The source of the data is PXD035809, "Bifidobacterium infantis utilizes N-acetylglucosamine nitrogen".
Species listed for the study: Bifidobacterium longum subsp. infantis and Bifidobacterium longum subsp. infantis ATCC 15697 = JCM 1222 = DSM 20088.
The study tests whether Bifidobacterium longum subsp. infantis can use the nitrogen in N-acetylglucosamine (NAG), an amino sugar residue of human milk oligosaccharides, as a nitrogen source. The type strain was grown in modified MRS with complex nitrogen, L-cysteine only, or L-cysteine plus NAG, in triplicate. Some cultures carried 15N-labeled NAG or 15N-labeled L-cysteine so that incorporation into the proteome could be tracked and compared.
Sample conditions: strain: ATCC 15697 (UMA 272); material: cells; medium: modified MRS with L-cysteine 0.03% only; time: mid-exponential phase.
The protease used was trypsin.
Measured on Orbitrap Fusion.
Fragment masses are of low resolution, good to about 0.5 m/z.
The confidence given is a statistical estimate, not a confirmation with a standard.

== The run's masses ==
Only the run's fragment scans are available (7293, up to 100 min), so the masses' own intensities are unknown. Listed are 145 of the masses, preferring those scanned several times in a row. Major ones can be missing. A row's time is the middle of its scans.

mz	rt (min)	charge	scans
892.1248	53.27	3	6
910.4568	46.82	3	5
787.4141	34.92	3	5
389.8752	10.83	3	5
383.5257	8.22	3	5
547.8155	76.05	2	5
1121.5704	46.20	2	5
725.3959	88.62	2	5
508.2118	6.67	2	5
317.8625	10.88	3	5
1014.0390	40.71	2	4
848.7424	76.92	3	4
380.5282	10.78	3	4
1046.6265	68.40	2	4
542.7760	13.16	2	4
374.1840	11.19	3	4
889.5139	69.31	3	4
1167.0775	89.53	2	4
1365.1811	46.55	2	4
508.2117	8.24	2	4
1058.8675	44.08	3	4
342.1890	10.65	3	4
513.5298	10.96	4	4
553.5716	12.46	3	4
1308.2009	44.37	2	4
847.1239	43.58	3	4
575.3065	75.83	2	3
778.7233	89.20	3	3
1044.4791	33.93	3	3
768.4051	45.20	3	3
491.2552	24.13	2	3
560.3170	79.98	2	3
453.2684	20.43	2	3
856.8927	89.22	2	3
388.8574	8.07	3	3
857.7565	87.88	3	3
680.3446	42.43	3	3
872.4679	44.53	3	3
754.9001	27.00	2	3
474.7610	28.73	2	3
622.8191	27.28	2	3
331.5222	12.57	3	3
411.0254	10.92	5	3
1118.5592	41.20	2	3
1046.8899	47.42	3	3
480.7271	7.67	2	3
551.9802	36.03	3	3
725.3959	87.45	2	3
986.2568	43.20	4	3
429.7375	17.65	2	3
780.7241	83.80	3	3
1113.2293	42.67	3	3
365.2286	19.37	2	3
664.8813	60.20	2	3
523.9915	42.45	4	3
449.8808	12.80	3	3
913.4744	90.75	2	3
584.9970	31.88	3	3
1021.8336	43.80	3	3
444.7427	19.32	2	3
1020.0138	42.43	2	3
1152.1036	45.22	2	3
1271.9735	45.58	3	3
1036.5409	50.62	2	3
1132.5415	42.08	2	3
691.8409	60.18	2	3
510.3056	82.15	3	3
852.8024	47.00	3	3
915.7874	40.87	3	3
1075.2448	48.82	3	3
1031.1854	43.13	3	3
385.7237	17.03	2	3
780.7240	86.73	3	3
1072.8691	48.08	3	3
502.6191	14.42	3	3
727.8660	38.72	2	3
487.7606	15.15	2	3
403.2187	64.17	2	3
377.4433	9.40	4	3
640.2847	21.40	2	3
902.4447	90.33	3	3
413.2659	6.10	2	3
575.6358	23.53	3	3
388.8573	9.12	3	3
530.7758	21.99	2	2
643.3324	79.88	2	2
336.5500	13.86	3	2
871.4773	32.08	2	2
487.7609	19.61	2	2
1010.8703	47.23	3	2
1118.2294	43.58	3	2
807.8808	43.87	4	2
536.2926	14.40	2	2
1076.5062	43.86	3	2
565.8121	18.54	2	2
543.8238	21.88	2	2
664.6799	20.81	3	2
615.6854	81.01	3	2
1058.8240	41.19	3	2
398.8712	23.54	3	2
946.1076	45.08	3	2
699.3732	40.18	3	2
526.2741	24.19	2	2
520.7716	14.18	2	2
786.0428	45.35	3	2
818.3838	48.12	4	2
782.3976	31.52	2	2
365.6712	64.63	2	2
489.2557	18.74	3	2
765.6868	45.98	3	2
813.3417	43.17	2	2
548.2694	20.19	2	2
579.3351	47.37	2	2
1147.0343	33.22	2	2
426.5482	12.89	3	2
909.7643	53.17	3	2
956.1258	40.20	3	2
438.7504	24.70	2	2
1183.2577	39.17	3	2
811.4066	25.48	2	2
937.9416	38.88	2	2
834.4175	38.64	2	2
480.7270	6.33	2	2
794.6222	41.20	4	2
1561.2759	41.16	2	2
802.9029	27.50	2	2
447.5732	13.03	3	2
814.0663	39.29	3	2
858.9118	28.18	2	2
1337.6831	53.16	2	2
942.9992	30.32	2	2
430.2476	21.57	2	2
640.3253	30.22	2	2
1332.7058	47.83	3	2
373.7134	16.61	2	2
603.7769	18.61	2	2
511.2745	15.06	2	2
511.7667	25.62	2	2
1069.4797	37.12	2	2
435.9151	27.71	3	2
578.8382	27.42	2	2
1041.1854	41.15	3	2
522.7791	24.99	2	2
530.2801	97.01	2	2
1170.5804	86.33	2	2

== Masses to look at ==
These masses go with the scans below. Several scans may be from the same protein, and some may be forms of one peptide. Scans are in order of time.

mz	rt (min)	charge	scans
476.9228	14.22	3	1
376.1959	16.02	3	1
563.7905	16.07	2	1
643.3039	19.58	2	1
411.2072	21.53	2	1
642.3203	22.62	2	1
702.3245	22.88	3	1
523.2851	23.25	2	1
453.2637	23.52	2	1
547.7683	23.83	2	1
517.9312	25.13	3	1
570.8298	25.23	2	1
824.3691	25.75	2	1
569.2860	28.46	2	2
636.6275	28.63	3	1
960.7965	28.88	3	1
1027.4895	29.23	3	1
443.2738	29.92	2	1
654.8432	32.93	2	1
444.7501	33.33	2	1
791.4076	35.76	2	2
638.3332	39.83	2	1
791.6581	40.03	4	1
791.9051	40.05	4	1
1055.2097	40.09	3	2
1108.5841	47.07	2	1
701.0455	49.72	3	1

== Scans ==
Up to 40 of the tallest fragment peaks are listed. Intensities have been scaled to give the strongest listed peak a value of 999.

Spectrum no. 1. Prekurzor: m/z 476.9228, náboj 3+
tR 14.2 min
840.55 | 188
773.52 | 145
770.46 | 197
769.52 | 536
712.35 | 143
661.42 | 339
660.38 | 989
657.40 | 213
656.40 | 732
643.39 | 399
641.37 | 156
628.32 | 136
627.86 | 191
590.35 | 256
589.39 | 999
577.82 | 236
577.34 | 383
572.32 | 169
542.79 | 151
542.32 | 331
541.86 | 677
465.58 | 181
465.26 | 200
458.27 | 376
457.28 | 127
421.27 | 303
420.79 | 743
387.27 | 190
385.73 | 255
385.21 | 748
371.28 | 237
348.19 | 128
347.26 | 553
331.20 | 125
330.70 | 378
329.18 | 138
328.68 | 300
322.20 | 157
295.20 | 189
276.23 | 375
Suggested sequence: KQAQEAIANQATR
Probability correct: 0.99
Source protein: Small ribosomal subunit protein uS2 (rpsB, B7GQR8)
Peak identities: 276.23 y2; 295.20 y5^2; 328.68 b6^2; 330.70 y6^2; 347.26 y3; 385.21 b7^2; 387.27 y7^2; 420.79 b8^2; 457.28 y4-H2O; 541.86 b10^2; 572.32 y5-NH3; 577.34 b11^2; 589.39 y5; 590.35 y5+i; 627.86 b12^2; 656.40 b6; 657.40 b6+i; 660.38 y6; 661.42 y6+i; 769.52 b7; 770.46 b7+i; 773.52 y7; 840.55 b8

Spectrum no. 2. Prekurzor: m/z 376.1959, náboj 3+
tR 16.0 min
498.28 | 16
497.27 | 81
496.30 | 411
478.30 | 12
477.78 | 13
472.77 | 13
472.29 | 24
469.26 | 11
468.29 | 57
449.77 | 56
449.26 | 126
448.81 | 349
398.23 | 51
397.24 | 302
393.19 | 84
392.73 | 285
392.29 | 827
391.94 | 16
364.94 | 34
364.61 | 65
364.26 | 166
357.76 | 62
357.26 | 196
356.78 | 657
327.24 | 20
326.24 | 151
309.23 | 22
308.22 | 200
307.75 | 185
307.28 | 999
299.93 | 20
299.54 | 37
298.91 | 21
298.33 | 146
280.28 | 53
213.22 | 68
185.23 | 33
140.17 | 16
Suggested sequence: ETLAVEEAHK
Probability correct: 0.90
Source protein: Small ribosomal subunit protein uS2 (rpsB, B7GQR8)
Peak identities: 298.33 y5-H2O^2; 307.28 y5^2; 326.24 b3-H2O; 356.78 y6^2; 392.29 y7^2; 397.24 b4-H2O; 398.23 b4-H2O+i; 448.81 y8^2

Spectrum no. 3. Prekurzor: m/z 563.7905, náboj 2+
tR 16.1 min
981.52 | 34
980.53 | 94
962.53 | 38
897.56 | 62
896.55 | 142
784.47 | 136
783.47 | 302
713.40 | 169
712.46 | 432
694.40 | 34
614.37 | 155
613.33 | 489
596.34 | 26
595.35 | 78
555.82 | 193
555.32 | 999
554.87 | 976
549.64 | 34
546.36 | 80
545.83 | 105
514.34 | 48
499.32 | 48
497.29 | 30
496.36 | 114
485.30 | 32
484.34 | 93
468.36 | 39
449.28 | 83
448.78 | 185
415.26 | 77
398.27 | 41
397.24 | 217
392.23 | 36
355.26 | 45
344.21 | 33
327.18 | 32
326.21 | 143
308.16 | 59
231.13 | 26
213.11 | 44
Suggested sequence: ETLAVEEAHK
Probability correct: 0.99
Source protein: Small ribosomal subunit protein uS2 (rpsB, B7GQR8)
Peak identities: 213.11 b2-H2O; 231.13 b2; 326.21 b3-H2O; 344.21 b3; 355.26 y3; 392.23 y7^2; 397.24 b4-H2O; 415.26 b4; 448.78 y8^2; 484.34 y4; 485.30 y4+i; 496.36 b5-H2O; 497.29 b5-H2O+i; 499.32 y9^2; 514.34 b5; 554.87 prec-H2O^2; 595.35 y5-H2O; 613.33 y5; 614.37 y5+i; 694.40 y6-H2O; 712.46 y6; 713.40 y6+i; 783.47 y7; 784.47 y7+i; 896.55 y8; 897.56 y8+i; 962.53 b9-H2O; 980.53 b9; 981.52 b9+i

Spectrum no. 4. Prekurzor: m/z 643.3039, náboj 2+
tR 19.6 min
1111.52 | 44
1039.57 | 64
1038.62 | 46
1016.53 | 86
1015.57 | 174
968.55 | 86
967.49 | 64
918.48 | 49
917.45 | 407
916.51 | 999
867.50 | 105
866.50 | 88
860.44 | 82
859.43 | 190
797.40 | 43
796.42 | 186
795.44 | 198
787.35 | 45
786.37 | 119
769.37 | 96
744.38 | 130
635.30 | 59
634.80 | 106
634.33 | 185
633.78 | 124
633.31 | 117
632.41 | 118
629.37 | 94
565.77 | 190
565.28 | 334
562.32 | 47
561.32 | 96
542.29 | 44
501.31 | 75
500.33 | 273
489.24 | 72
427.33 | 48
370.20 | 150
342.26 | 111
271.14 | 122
Suggested sequence: GVNVGDDEPVER
Probability correct: 0.99
Source protein: 2-isopropylmalate synthase (leuA, B7GT76)
Peak identities: 271.14 b3; 342.26 a4; 370.20 b4; 427.33 b5; 500.33 y4; 501.31 y4+i; 542.29 b6; 565.28 y10^2; 629.37 y5; 634.33 prec-H2O^2; 744.38 y6; 769.37 b8-NH3; 786.37 b8; 787.35 b8+i; 859.43 y7; 860.44 y7+i; 916.51 y8; 917.45 y8+i; 1015.57 y9; 1016.53 y9+i

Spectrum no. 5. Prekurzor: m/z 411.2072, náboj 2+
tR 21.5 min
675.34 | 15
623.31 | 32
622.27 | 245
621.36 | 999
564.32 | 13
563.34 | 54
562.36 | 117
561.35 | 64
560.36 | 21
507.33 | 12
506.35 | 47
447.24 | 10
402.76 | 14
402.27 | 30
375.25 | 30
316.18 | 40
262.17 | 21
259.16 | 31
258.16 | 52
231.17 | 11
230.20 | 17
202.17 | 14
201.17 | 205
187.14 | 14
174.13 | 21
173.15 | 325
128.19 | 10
Suggested sequence: SLDMIDK
Probability correct: 0.98
Source protein: Small ribosomal subunit protein uS2 (rpsB, B7GQR8)
Peak identities: 173.15 a2; 201.17 b2; 262.17 y2; 316.18 b3; 375.25 y3; 402.27 prec-H2O^2; 447.24 b4; 506.35 y4; 507.33 y4+i; 560.36 b5; 621.36 y5; 622.27 y5+i; 675.34 b6

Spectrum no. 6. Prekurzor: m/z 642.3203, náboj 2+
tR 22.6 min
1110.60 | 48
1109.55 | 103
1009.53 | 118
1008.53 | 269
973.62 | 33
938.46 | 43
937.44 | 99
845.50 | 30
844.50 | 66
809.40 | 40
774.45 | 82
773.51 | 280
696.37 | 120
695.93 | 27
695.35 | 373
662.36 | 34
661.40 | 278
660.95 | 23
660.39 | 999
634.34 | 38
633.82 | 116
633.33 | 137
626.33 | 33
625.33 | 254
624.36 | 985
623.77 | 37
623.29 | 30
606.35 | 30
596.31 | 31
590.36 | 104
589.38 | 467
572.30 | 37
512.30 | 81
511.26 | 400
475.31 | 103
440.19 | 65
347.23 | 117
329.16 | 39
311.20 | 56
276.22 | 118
Against scan 1, the neutral mass is about 145.12 Da lighter. Shared peaks include scan 1's y2, y3, y5, y6 and y7. Shifted by that mass: that scan's b6 to 511.26 (b5 here), b7 to 624.36 (b6 here), b8 to 695.35 (b7 here).
Suggested sequence: [Gln->pyro-Glu]-QAQEAIANQATR
Probability correct: 0.99
Source protein: Small ribosomal subunit protein uS2 (rpsB, B7GQR8)
Peak identities: 276.22 y2; 311.20 b3; 329.16 y3-H2O; 347.23 y3; 440.19 b4; 475.31 y4; 511.26 b5; 512.30 b5+i; 572.30 y5-NH3; 589.38 y5; 590.36 y5+i; 596.31 a6; 606.35 b6-H2O; 624.36 b6; 625.33 b6+i; 633.33 prec-H2O^2; 660.39 y6; 695.35 b7; 773.51 y7; 774.45 y7+i; 809.40 b8; 844.50 y8; 845.50 y8+i; 937.44 b9; 938.46 b9+i; 973.62 y9; 1008.53 b10; 1009.53 b10+i; 1109.55 b11; 1110.60 b11+i

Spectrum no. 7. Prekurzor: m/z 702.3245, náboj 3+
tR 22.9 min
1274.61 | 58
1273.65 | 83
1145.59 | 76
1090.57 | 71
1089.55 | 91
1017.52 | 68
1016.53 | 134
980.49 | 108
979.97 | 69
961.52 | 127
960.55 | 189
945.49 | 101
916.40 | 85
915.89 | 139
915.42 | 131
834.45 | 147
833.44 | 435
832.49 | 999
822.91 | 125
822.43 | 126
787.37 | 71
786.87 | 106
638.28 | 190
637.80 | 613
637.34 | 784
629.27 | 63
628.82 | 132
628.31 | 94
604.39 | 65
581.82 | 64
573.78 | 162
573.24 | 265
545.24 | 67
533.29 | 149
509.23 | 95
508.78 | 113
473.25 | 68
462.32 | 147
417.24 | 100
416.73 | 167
Suggested sequence: SGANKTEGEAAEQPMAAWEK
Probability correct: 0.65
Alternatives: SGANKAEGETAEQPMAAWEK - 0.35
More than one sequence is compatible with the scan.
Source protein: Small ribosomal subunit protein uS2 (rpsB, B7GQR8), if the peptide is right
Peak identities under the best match: 416.73 y7^2; 462.32 y3; 473.25 b10^2; 508.78 b11^2; 533.29 y4; 545.24 y9^2; 573.24 b12^2; 604.39 y5; 628.31 b13-H2O^2; 637.34 b13^2; 786.87 b16^2; 822.43 b17^2; 832.49 y7; 833.44 y7+i; 915.89 b18^2; 945.49 b10 or y17^2; 960.55 y8; 961.52 y8+i; 979.97 b19^2; 1016.53 b11; 1017.52 b11+i; 1089.55 y9; 1090.57 y9+i; 1145.59 b12; 1273.65 b13; 1274.61 b13+i

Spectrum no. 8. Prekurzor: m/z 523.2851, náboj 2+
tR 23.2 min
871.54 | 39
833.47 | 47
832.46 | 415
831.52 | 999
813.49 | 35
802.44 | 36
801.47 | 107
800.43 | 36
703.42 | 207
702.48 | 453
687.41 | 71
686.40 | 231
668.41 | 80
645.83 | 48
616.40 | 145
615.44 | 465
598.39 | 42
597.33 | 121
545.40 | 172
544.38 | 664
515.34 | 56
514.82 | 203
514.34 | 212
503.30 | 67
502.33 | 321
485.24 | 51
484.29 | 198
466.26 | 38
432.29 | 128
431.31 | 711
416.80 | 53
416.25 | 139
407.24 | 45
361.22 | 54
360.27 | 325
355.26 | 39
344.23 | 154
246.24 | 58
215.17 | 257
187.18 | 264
Suggested sequence: TLESAIANAR
Probability correct: 0.99
Source protein: Large ribosomal subunit protein uL22 (rplV, B7GND5)
Peak identities: 187.18 a2; 215.17 b2; 246.24 y2; 344.23 b3; 360.27 y3; 361.22 y3+i; 407.24 y8-H2O^2; 416.25 y8^2; 431.31 y4 or b4; 484.29 b5-H2O; 485.24 b5-H2O+i; 502.33 b5; 503.30 b5+i; 514.34 prec-H2O^2; 544.38 y5; 545.40 y5+i; 597.33 b6-H2O; 615.44 y6; 616.40 y6+i; 668.41 b7-H2O; 686.40 b7; 687.41 b7+i; 702.48 y7; 703.42 y7+i; 800.43 b8; 813.49 y8-H2O; 831.52 y8; 832.46 y8+i; 871.54 b9

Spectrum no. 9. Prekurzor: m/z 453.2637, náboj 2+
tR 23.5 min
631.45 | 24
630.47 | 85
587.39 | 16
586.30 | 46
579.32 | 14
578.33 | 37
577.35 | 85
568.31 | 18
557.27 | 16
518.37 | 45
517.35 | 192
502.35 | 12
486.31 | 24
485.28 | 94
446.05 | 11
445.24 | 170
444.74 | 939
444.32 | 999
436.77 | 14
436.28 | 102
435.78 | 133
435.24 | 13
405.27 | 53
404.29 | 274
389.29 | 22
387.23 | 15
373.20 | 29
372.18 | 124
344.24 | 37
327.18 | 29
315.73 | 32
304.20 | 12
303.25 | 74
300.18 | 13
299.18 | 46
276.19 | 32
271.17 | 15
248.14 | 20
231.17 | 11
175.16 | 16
Suggested sequence: QFILTQR
Probability correct: 0.95
Source protein: Small ribosomal subunit protein uS2 (rpsB, B7GQR8)
Peak identities: 248.14 a2; 276.19 b2; 303.25 y2; 315.73 y5^2; 372.18 b3-NH3; 373.20 b3-NH3+i; 389.29 b3; 404.29 y3; 405.27 y3+i; 444.32 prec-H2O^2; 485.28 b4-NH3; 486.31 b4-NH3+i; 517.35 y4; 518.37 y4+i; 586.30 b5-NH3; 587.39 b5-NH3+i; 630.47 y5; 631.45 y5+i

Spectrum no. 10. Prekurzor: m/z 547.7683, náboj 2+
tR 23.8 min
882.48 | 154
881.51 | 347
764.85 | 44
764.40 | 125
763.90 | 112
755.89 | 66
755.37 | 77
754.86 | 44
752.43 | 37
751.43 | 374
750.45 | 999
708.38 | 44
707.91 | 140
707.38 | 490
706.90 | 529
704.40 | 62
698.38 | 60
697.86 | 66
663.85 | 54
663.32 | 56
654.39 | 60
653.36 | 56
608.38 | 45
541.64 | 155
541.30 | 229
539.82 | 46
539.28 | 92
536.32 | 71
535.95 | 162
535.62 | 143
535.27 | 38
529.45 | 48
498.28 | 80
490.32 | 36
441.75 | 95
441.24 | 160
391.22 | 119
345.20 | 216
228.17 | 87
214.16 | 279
Suggested sequence: VNMPYVSER
Probability correct: 0.99
Source protein: Small ribosomal subunit protein uS2 (rpsB, B7GQR8)
Peak identities: 214.16 b2; 345.20 b3; 391.22 y3; 441.24 y7^2; 490.32 y4; 498.28 y8^2; 653.36 y5; 704.40 b6; 750.45 y6; 751.43 y6+i; 881.51 y7; 882.48 y7+i

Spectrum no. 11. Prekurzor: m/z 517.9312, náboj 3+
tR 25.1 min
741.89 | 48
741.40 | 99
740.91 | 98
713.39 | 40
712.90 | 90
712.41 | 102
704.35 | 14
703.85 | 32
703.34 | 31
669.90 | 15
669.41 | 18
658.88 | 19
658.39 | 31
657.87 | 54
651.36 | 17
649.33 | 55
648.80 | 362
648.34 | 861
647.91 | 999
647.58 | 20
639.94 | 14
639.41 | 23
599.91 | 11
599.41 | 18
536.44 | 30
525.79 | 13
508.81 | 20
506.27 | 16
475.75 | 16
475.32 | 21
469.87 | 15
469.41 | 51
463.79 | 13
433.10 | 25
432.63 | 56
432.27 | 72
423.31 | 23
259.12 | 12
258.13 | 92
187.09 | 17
Suggested sequence: AGEPFRENDLYIK
Probability correct: 0.99
Source protein: Large ribosomal subunit protein uL22 (rplV, B7GND5)
Peak identities: 258.13 b3; 423.31 y3; 536.44 y4; 647.91 y10^2; 658.39 b6; 712.41 y11^2; 740.91 y12^2

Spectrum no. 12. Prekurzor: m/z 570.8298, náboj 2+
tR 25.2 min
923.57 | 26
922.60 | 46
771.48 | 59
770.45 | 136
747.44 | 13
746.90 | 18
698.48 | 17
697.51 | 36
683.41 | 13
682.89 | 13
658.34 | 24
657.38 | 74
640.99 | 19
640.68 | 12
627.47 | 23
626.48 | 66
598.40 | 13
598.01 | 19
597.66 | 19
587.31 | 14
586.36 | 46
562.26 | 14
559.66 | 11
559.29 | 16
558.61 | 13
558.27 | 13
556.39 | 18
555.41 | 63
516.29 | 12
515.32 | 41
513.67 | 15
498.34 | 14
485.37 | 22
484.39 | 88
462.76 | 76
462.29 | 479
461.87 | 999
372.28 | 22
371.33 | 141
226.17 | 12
Suggested sequence: FAPQAAALPVR
Probability correct: 0.99
Source protein: Large ribosomal subunit protein uL22 (rplV, B7GND5)
Peak identities: 371.33 y3; 372.28 y3+i; 461.87 y9^2; 484.39 y4; 485.37 y4+i; 515.32 b5; 516.29 b5+i; 555.41 y5; 556.39 y5+i; 586.36 b6; 587.31 b6+i; 626.48 y6; 627.47 y6+i; 657.38 b7; 658.34 b7+i; 697.51 y7; 698.48 y7+i; 770.45 b8; 771.48 b8+i; 922.60 y9; 923.57 y9+i

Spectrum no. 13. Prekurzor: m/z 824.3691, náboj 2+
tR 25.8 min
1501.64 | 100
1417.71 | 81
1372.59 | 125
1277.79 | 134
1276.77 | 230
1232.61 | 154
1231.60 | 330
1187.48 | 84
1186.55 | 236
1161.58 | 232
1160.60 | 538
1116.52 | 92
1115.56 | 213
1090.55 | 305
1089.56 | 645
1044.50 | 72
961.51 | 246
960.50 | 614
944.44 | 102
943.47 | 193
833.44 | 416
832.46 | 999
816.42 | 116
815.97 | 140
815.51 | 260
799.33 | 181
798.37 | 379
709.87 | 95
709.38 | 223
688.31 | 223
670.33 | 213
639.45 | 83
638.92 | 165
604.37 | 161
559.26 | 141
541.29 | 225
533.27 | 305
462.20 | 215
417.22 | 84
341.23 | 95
Suggested sequence: TEGEAAEQPMAAWEK
Probability correct: 0.99
Source protein: Small ribosomal subunit protein uS2 (rpsB, B7GQR8)
Peak identities: 417.22 b4; 462.20 y3; 533.27 y4; 541.29 b6-H2O; 559.26 b6; 604.37 y5; 670.33 b7-H2O; 688.31 b7; 709.38 y13^2; 798.37 b8-H2O; 815.51 prec-H2O^2; 832.46 y7; 833.44 y7+i; 943.47 y8-NH3; 944.44 y8-NH3+i; 960.50 y8; 961.51 y8+i; 1044.50 b10; 1089.56 y9; 1090.55 y9+i; 1115.56 b11; 1116.52 b11+i; 1160.60 y10; 1161.58 y10+i; 1186.55 b12; 1187.48 b12+i; 1231.60 y11; 1232.61 y11+i; 1372.59 b13; 1417.71 y13; 1501.64 b14

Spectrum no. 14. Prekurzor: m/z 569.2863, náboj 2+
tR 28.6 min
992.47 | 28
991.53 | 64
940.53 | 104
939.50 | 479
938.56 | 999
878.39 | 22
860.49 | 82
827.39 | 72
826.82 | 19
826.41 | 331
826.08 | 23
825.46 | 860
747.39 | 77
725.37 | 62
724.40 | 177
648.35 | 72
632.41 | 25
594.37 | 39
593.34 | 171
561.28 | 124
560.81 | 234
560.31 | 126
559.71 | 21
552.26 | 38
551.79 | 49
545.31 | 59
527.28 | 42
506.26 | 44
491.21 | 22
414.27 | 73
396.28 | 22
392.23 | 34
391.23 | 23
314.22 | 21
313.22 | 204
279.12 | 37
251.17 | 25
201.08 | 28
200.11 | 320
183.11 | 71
Suggested sequence: AQITMSDMLK
Probability correct: 0.99
Source protein: Small ribosomal subunit protein uS2 (rpsB, B7GQR8)
Peak identities: 183.11 b2-NH3; 200.11 b2; 313.22 b3; 391.23 y3; 396.28 b4-H2O; 414.27 b4; 506.26 y4; 527.28 b5-H2O; 545.31 b5; 560.31 prec-H2O^2; 593.34 y5; 594.37 y5+i; 632.41 b6; 724.40 y6; 725.37 y6+i; 747.39 b7; 825.46 y7; 860.49 b8-H2O; 878.39 b8; 938.56 y8; 939.50 y8+i; 991.53 b9; 992.47 b9+i

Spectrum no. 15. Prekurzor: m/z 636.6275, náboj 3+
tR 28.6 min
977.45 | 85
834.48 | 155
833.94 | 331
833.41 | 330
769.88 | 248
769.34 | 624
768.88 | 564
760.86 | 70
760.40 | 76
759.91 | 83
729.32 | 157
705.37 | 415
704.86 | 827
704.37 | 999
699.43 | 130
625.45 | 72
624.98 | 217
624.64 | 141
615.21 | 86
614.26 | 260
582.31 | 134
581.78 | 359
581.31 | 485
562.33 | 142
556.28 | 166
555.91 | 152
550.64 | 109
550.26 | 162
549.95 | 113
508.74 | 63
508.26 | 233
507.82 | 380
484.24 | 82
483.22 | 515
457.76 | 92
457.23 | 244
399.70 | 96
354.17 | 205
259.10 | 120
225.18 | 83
Suggested sequence: ELEEMDFTDVHGSGLTK
Probability correct: 0.99
Source protein: Small ribosomal subunit protein uS2 (rpsB, B7GQR8)
Peak identities: 225.18 b2-H2O; 354.17 b3-H2O; 399.70 y8^2; 457.23 y9^2; 483.22 b4-H2O; 484.24 b4-H2O+i; 507.82 y10^2; 555.91 b9^2; 562.33 y6; 581.31 y11^2; 614.26 b5-H2O; 615.21 b5-H2O+i; 699.43 y7; 704.37 y13^2; 729.32 b6-H2O; 759.91 y14-H2O^2; 769.34 y14^2; 833.41 y15^2; 977.45 b8-H2O

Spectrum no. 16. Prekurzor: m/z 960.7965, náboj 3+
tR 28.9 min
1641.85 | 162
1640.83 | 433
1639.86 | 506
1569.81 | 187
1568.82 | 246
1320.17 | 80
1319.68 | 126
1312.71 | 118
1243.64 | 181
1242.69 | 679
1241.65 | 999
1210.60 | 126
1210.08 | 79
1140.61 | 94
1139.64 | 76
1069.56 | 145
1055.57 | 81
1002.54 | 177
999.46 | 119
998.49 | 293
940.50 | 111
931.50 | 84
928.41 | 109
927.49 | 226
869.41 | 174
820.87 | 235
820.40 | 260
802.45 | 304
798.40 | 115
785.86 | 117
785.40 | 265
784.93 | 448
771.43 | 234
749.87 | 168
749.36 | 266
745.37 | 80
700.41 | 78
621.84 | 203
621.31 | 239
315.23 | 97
Suggested sequence: ELLTNEAPAEASAEAAAPAAAEGETAEAPK
Probability correct: 0.90
Source protein: Small ribosomal subunit protein uS2 (rpsB, B7GQR8)
Peak identities: 315.23 y3; 621.31 y13^2; 700.41 b6; 745.37 y7; 749.36 b15^2; 771.43 b7; 784.93 b16^2; 802.45 y8; 820.40 b17^2; 869.41 b18^2; 931.50 y9; 1002.54 y10; 1055.57 y23^2 or y11-H2O; 1139.64 b11; 1210.08 b26-H2O^2; 1241.65 y13; 1242.69 y13+i; 1312.71 y14; 1568.82 b16; 1569.81 b16+i; 1639.86 b17; 1640.83 b17+i

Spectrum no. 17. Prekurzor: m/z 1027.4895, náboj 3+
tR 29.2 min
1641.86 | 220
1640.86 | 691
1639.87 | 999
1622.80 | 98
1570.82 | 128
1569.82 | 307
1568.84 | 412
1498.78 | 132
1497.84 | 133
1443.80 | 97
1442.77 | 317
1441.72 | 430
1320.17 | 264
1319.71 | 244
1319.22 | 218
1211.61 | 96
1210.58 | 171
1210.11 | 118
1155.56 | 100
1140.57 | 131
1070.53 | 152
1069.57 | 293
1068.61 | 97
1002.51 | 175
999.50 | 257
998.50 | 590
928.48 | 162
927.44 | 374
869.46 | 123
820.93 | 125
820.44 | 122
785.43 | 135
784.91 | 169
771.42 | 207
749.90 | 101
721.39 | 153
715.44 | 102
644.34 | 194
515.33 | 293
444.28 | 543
Against scan 16, this peptide measures about 200.08 Da heavier. Shared peaks include that scan's b7, b16, b16^2, b17 and b17^2. Shifted by that mass, divided by the ion's charge: that scan's y3 to 515.33 (y5 here), y8 to 1002.51 (y10 here), y13 to 1441.72 (y15 here), y13^2 to 721.39 (y15^2 here).
Suggested sequence: ELLTNEAPAEASAEAAAPAAAEGETAEAPKAE
Probability correct: 0.90
Source protein: Small ribosomal subunit protein uS2 (rpsB, B7GQR8)
Peak identities: 444.28 y4; 515.33 y5; 644.34 y6; 715.44 y7; 721.39 y15^2; 771.42 b7; 784.91 b16^2; 820.44 b17^2; 927.44 y9-H2O or y20^2; 1002.51 y10; 1068.61 b10 or b23^2; 1155.56 y25^2; 1210.11 b26-H2O^2; 1319.22 b28^2; 1441.72 y15; 1442.77 y15+i; 1497.84 b15; 1498.78 b15+i; 1568.84 b16; 1569.82 b16+i; 1622.80 b17-NH3; 1639.87 b17; 1640.86 b17+i

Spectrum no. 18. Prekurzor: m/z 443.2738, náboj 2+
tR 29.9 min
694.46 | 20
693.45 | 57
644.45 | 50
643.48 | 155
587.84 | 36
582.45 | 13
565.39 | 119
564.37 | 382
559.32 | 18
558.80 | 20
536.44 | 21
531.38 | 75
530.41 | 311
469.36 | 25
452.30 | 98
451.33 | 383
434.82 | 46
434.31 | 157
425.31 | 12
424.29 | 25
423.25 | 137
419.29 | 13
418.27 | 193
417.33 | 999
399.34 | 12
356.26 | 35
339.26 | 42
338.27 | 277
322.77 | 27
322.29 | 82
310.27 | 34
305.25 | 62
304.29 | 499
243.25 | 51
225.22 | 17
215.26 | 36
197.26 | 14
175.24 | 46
Suggested sequence: ELLLLER
Probability correct: 0.99
Source protein: Small ribosomal subunit protein uS2 (rpsB, B7GQR8)
Peak identities: 175.24 y1; 215.26 a2; 225.22 b2-H2O; 243.25 b2; 304.29 y2; 322.29 y5^2; 338.27 b3-H2O; 356.26 b3; 399.34 y3-H2O; 417.33 y3; 418.27 y3+i; 434.31 prec-H2O^2; 451.33 b4-H2O; 452.30 b4-H2O+i; 469.36 b4; 530.41 y4; 531.38 y4+i; 564.37 b5-H2O; 565.39 b5-H2O+i; 582.45 b5; 643.48 y5; 644.45 y5+i; 693.45 b6-H2O; 694.46 b6-H2O+i

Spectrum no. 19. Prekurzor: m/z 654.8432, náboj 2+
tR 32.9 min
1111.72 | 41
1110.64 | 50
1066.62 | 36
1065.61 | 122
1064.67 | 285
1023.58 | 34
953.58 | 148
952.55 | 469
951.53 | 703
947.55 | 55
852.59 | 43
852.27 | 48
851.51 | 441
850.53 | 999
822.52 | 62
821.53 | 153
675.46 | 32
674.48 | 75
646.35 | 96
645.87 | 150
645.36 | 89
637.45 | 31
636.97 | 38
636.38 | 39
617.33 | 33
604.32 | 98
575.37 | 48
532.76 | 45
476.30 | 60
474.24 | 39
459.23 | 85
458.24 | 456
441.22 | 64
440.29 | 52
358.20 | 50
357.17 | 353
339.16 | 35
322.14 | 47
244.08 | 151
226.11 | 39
Suggested sequence: TPSAMFVVDITK
Probability correct: 0.90
Alternatives: NEITPGNFIFR via the M+1 peak - 0.05
More than one sequence is compatible with the scan.
Source protein: Small ribosomal subunit protein uS2 (rpsB, B7GQR8)
Peak identities under the best match: 339.16 b4-H2O; 357.17 b4; 358.20 b4+i; 476.30 y4; 575.37 y5; 604.32 y11^2; 617.33 b6-H2O; 645.87 prec-H2O^2; 674.48 y6; 675.46 y6+i; 821.53 y7; 822.52 y7+i; 952.55 y8; 953.58 y8+i; 1023.58 y9; 1110.64 y10; 1111.72 y10+i

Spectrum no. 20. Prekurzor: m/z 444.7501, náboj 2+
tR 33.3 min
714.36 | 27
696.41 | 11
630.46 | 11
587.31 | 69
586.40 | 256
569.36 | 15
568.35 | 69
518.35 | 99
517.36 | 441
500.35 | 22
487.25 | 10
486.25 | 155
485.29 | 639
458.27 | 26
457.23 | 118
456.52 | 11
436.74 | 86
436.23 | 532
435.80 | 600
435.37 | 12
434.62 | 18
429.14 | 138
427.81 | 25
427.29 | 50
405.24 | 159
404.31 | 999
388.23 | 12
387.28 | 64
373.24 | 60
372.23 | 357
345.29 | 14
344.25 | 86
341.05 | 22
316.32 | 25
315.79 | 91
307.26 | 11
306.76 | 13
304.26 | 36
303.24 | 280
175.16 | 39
Compared with scan 9, this peptide measures about 17.03 Da lighter. The peaks in common include that scan's y2, y3, y4 and y5^2. Moved by the same mass: scan 9's b3 to 372.23.
Suggested sequence: [Gln->pyro-Glu]-QFILTQR
Probability correct: 0.98
Source protein: Small ribosomal subunit protein uS2 (rpsB, B7GQR8)
Peak identities: 175.16 y1; 303.24 y2; 315.79 y5^2; 344.25 a3; 372.23 b3; 373.24 b3+i; 387.28 y3-NH3; 388.23 y3-NH3+i; 404.31 y3; 405.24 y3+i; 435.80 prec-H2O^2; 485.29 b4; 486.25 b4+i; 500.35 y4-NH3; 517.36 y4; 518.35 y4+i; 568.35 b5-H2O; 586.40 b5; 587.31 b5+i; 696.41 b6-H2O; 714.36 b6

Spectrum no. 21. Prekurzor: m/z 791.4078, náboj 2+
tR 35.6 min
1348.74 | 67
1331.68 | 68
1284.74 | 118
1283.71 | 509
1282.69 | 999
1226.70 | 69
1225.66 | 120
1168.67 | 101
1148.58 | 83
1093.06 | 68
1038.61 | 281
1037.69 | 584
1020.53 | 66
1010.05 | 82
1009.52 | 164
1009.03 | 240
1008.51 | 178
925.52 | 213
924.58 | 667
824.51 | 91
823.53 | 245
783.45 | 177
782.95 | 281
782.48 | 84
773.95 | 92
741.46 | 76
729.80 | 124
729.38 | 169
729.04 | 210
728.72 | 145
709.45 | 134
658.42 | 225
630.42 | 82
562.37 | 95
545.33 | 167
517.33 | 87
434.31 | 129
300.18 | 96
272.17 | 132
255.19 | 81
Suggested sequence: WLGGMLTNFQTVSK
Probability correct: 0.99
Source protein: Small ribosomal subunit protein uS2 (rpsB, B7GQR8)
Peak identities: 272.17 a2; 300.18 b2; 434.31 y4; 517.33 a5; 545.33 b5; 562.37 y5; 630.42 a6; 658.42 b6; 709.45 y6; 741.46 b7-H2O; 782.48 prec-H2O^2; 823.53 y7; 824.51 y7+i; 924.58 y8; 925.52 y8+i; 1020.53 b9; 1037.69 y9; 1038.61 y9+i; 1148.58 b10; 1168.67 y10; 1225.66 y11; 1226.70 y11+i; 1282.69 y12; 1283.71 y12+i; 1331.68 b12-NH3; 1348.74 b12

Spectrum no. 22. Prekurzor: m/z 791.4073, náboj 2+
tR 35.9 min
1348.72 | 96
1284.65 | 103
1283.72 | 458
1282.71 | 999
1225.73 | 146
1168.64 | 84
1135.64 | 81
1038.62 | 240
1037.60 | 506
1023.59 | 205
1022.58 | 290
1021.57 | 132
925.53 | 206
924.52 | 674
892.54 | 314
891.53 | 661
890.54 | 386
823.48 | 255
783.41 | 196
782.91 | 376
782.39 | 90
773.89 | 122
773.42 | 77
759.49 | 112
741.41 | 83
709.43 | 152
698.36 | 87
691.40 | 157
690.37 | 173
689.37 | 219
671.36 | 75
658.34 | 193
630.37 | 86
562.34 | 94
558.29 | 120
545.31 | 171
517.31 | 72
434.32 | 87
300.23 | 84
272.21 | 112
Same precursor as scan 21 and at about the same time. Shared peaks include that scan's y5, y6, y7, y8, y9, y10, y11 and y12.
Suggested sequence: WLGGMLTNFQTVSK
Probability correct: 0.99
Source protein: Small ribosomal subunit protein uS2 (rpsB, B7GQR8)
Peak identities: 272.21 a2; 300.23 b2; 434.32 y4; 517.31 a5; 545.31 b5; 562.34 y5; 630.37 a6; 658.34 b6; 689.37 y13-H2O^2; 698.36 y13^2; 709.43 y6; 741.41 b7-H2O; 759.49 b7; 782.39 prec-H2O^2; 823.48 y7; 924.52 y8; 925.53 y8+i; 1037.60 y9; 1038.62 y9+i; 1168.64 y10; 1225.73 y11; 1282.71 y12; 1283.72 y12+i; 1348.72 b12

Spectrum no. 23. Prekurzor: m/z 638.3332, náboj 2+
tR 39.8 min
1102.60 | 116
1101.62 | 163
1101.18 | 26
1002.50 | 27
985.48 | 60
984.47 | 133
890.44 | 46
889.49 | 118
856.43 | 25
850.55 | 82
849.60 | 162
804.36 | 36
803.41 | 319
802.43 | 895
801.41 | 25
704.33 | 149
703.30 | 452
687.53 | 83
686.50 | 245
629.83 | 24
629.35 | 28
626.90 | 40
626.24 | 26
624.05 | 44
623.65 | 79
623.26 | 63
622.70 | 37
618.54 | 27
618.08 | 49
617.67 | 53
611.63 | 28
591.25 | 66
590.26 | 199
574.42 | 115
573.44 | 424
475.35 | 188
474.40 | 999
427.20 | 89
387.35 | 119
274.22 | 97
Suggested sequence: [Gln->pyro-Glu]-QDAEYLVSLVR
Probability correct: 0.99
Source protein: Adenine phosphoribosyltransferase (apt, B7GR20)
Peak identities: 274.22 y2; 387.35 y3; 427.20 b4; 474.40 y4; 475.35 y4+i; 573.44 y5; 574.42 y5+i; 590.26 b5; 591.25 b5+i; 629.35 prec-H2O^2; 686.50 y6; 687.53 y6+i; 703.30 b6; 704.33 b6+i; 802.43 b7; 803.41 b7+i; 849.60 y7; 850.55 y7+i; 889.49 b8; 890.44 b8+i; 984.47 b9-H2O; 1002.50 b9; 1101.62 b10; 1102.60 b10+i

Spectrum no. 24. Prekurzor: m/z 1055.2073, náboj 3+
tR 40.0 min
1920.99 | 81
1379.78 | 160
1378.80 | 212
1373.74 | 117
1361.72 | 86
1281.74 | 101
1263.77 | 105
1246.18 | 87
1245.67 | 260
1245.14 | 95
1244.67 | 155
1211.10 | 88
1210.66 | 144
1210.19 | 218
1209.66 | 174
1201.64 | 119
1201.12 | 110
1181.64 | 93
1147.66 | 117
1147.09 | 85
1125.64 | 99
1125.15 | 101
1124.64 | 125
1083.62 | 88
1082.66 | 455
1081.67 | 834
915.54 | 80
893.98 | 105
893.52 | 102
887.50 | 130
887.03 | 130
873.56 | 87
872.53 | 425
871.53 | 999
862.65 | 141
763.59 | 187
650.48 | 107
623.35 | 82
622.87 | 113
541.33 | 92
Suggested sequence: LGIPVVAIVDTNADPDTVEYPIPANDDAIR
Probability correct: 0.90
Source protein: Small ribosomal subunit protein uS2 (rpsB, B7GQR8)
Peak identities: 541.33 y10^2; 622.87 y11^2; 650.48 b7; 763.59 b8; 862.65 b9; 871.53 y8; 872.53 y8+i; 887.03 b18-H2O^2; 893.52 y16^2; 1081.67 y10; 1082.66 y10+i; 1147.09 b22^2; 1201.12 y22^2; 1244.67 y11; 1263.77 b13; 1361.72 b14-NH3; 1373.74 y12; 1378.80 b14; 1379.78 b14+i

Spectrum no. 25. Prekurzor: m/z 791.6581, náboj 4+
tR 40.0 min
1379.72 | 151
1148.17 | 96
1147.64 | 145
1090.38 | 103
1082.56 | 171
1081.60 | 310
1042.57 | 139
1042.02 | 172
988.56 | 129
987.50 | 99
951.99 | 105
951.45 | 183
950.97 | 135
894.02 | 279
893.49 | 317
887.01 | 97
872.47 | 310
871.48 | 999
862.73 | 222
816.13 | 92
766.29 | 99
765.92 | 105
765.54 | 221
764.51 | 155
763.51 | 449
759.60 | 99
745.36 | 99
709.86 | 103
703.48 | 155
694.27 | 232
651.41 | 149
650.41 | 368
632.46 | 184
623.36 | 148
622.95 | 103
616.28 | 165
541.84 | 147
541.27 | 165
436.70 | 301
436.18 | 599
Same neutral mass as scan 24, at another charge and at about the same time. Recurring here: scan 24's b7, b8, b9, y8, y10, y10^2, y11^2 and y16^2.
Suggested sequence: LGIPVVAIVDTNADPDTVEYPIPANDDAIR
Probability correct: 0.90
Source protein: Small ribosomal subunit protein uS2 (rpsB, B7GQR8)
Peak identities: 436.18 y8^2; 541.27 y10^2; 622.95 y11^2; 632.46 b7-H2O; 650.41 b7; 651.41 b7+i; 703.48 y6; 763.51 b8; 764.51 b8+i; 862.73 b9; 871.48 y8; 872.47 y8+i; 887.01 b18-H2O^2; 893.49 y16^2; 950.97 y17^2; 1042.02 b20^2; 1081.60 y10; 1082.56 y10+i

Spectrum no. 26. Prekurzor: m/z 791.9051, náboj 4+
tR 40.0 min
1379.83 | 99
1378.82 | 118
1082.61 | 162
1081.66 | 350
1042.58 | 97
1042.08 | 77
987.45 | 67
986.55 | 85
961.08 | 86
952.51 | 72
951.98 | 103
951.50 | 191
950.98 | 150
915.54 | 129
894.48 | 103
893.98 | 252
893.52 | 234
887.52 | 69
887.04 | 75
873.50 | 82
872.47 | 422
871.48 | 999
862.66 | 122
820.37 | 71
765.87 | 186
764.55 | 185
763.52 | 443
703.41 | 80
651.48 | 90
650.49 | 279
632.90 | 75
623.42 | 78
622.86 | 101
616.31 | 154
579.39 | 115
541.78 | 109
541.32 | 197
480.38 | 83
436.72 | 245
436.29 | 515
Relative to scan 25, this peptide measures about 0.99 Da heavier. Shared peaks include scan 25's y6, y8, y8^2, y10, y10^2, y11^2, y16^2 and y17^2.
Suggested sequence: LGIPVVAIVDTN[Deamidated]ADPDTVEYPIPANDDAIR
Probability correct: 0.80
Source protein: Small ribosomal subunit protein uS2 (rpsB, B7GQR8), if the peptide is right
Peak identities: 436.29 y8^2; 480.38 b5; 541.32 y10^2; 579.39 b6; 622.86 y11^2; 632.90 b13^2; 650.49 b7; 651.48 b7+i; 703.41 y6; 763.52 b8; 764.55 b8+i; 862.66 b9; 871.48 y8; 872.47 y8+i; 887.52 b18-H2O^2; 893.52 y16^2; 950.98 y17^2; 961.08 b19^2; 986.55 y18^2; 1042.58 b20^2; 1081.66 y10; 1082.61 y10+i

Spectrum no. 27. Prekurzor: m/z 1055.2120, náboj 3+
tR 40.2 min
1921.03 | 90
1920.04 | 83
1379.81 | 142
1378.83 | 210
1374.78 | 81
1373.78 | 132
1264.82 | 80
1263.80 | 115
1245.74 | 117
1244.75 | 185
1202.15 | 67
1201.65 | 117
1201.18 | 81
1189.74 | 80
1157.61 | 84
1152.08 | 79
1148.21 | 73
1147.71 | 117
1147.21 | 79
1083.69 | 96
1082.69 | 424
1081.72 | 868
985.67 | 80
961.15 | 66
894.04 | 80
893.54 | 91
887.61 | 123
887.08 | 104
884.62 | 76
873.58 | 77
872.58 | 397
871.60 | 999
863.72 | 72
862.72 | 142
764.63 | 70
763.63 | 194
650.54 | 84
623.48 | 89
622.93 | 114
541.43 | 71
The same neutral mass as scan 25, in a different charge state and at about the same time. The peaks in common include scan 25's b7, b8, b9, y8, y10, y10^2, y11^2 and y16^2.
Suggested sequence: LGIPVVAIVDTNADPDTVEYPIPANDDAIR
Probability correct: 0.90
Source protein: Small ribosomal subunit protein uS2 (rpsB, B7GQR8)
Peak identities: 541.43 y10^2; 622.93 y11^2; 650.54 b7; 763.63 b8; 764.63 b8+i; 862.72 b9; 863.72 b9+i; 871.60 y8; 872.58 y8+i; 884.62 y16-H2O^2; 887.08 b18-H2O^2; 893.54 y16^2; 1081.72 y10; 1082.69 y10+i; 1147.21 b22^2; 1201.18 y22^2; 1244.75 y11; 1245.74 y11+i; 1263.80 b13; 1264.82 b13+i; 1373.78 y12; 1374.78 y12+i; 1378.83 b14; 1379.81 b14+i; 1920.04 b19; 1921.03 b19+i

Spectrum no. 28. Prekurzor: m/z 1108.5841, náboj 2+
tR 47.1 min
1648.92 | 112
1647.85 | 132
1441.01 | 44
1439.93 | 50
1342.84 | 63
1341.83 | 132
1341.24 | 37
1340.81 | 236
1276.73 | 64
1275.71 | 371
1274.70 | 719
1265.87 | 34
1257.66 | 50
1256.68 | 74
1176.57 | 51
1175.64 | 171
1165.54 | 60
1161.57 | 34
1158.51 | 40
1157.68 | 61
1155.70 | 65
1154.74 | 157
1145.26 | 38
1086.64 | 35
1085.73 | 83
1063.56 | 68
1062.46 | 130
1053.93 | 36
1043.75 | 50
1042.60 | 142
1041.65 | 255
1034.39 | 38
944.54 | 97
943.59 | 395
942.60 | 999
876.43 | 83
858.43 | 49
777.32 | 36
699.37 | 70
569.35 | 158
Suggested sequence: AGADLDSFVWLVPYLPIDPK
Probability correct: 0.90
Source protein: 2-isopropylmalate synthase (leuA, B7GT76)
Peak identities: 569.35 y5; 777.32 b8; 858.43 b9-H2O; 876.43 b9; 942.60 y8; 943.59 y8+i; 1041.65 y9; 1042.60 y9+i; 1062.46 b10; 1063.56 b10+i; 1154.74 y10; 1155.70 y10+i; 1157.68 b11-H2O; 1158.51 b11-H2O+i; 1175.64 b11; 1176.57 b11+i; 1256.68 b12-H2O; 1274.70 b12; 1275.71 b12+i; 1340.81 y11; 1439.93 y12; 1441.01 y12+i; 1647.85 b15; 1648.92 b15+i

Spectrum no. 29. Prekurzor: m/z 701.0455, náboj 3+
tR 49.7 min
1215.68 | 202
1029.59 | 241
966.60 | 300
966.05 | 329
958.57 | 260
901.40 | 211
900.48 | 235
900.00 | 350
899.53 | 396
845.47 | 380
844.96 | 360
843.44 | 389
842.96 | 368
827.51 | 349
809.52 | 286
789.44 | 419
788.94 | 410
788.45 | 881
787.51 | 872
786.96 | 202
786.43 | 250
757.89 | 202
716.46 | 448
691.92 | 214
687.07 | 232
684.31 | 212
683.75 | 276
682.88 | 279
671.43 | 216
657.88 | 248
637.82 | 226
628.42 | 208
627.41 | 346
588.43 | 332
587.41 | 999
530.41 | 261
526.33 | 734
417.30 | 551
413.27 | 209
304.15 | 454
Suggested sequence: GIELLTSLMADAVAEGLLER
Probability correct: 0.99
Source protein: Small ribosomal subunit protein uS2 (rpsB, B7GQR8)
Peak identities: 304.15 y2; 413.27 b4; 417.30 y3; 526.33 b5; 530.41 y4; 587.41 y5; 588.43 y5+i; 627.41 b6; 637.82 y12^2; 657.88 b13^2; 716.46 y6; 757.89 b15^2; 786.43 b16^2; 787.51 y7; 788.45 y15^2; 809.52 b8-H2O; 827.51 b8; 843.44 b17^2; 844.96 y16^2; 899.53 b18^2; 958.57 b9; 966.05 y18^2; 1029.59 b10; 1215.68 b12

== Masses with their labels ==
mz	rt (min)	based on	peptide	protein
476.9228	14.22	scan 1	KQAQEAIANQATR	rpsB
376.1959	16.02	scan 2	ETLAVEEAHK	rpsB
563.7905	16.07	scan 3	ETLAVEEAHK	rpsB
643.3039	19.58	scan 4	GVNVGDDEPVER	leuA
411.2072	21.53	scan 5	SLDMIDK	rpsB
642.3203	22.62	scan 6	[Gln->pyro-Glu]-QAQEAIANQATR	rpsB
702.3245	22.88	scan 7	SGANKTEGEAAEQPMAAWEK (uncertain)	rpsB, if the peptide is right
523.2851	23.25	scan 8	TLESAIANAR	rplV
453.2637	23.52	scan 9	QFILTQR	rpsB
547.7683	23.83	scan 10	VNMPYVSER	rpsB
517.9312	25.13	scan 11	AGEPFRENDLYIK	rplV
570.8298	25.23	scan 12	FAPQAAALPVR	rplV
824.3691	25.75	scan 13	TEGEAAEQPMAAWEK	rpsB
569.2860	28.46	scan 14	AQITMSDMLK	rpsB
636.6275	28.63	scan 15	ELEEMDFTDVHGSGLTK	rpsB
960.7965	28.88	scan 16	ELLTNEAPAEASAEAAAPAAAEGETAEAPK	rpsB
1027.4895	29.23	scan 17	ELLTNEAPAEASAEAAAPAAAEGETAEAPKAE	rpsB
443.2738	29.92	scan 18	ELLLLER	rpsB
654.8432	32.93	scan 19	TPSAMFVVDITK	rpsB
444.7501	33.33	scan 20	[Gln->pyro-Glu]-QFILTQR	rpsB
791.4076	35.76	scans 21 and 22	WLGGMLTNFQTVSK	rpsB
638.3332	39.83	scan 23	[Gln->pyro-Glu]-QDAEYLVSLVR	apt
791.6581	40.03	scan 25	LGIPVVAIVDTNADPDTVEYPIPANDDAIR	rpsB
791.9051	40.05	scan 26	LGIPVVAIVDTN[Deamidated]ADPDTVEYPIPANDDAIR (uncertain)	rpsB, if the peptide is right
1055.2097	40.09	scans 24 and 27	LGIPVVAIVDTNADPDTVEYPIPANDDAIR	rpsB
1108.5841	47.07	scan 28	AGADLDSFVWLVPYLPIDPK	leuA
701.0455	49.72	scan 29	GIELLTSLMADAVAEGLLER	rpsB

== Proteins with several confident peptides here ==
- Scans 1, 2, 3, 5, 6, 9, 10, 13, 14, 15, 16, 17, 18, 19, 20, 21, 22, 24, 25, 27 and 29: 16 peptides of Small ribosomal subunit protein uS2 (rpsB, B7GQR8). These scans cover residues 2-11, 29-35, 46-52, 74-109, 116-132, 134-140, 158-229 and 235-281 of its 281 residues. Scans 7 and 26 may belong here too.
- Scans 4 and 28: 2 peptides of 2-isopropylmalate synthase (leuA, B7GT76). These scans cover residues 397-416 and 540-551 of its 638 residues.
- Scans 8, 11 and 12: 3 peptides of Large ribosomal subunit protein uL22 (rplV, B7GND5). These scans cover residues 38-48, 50-59 and 65-77 of its 119 residues.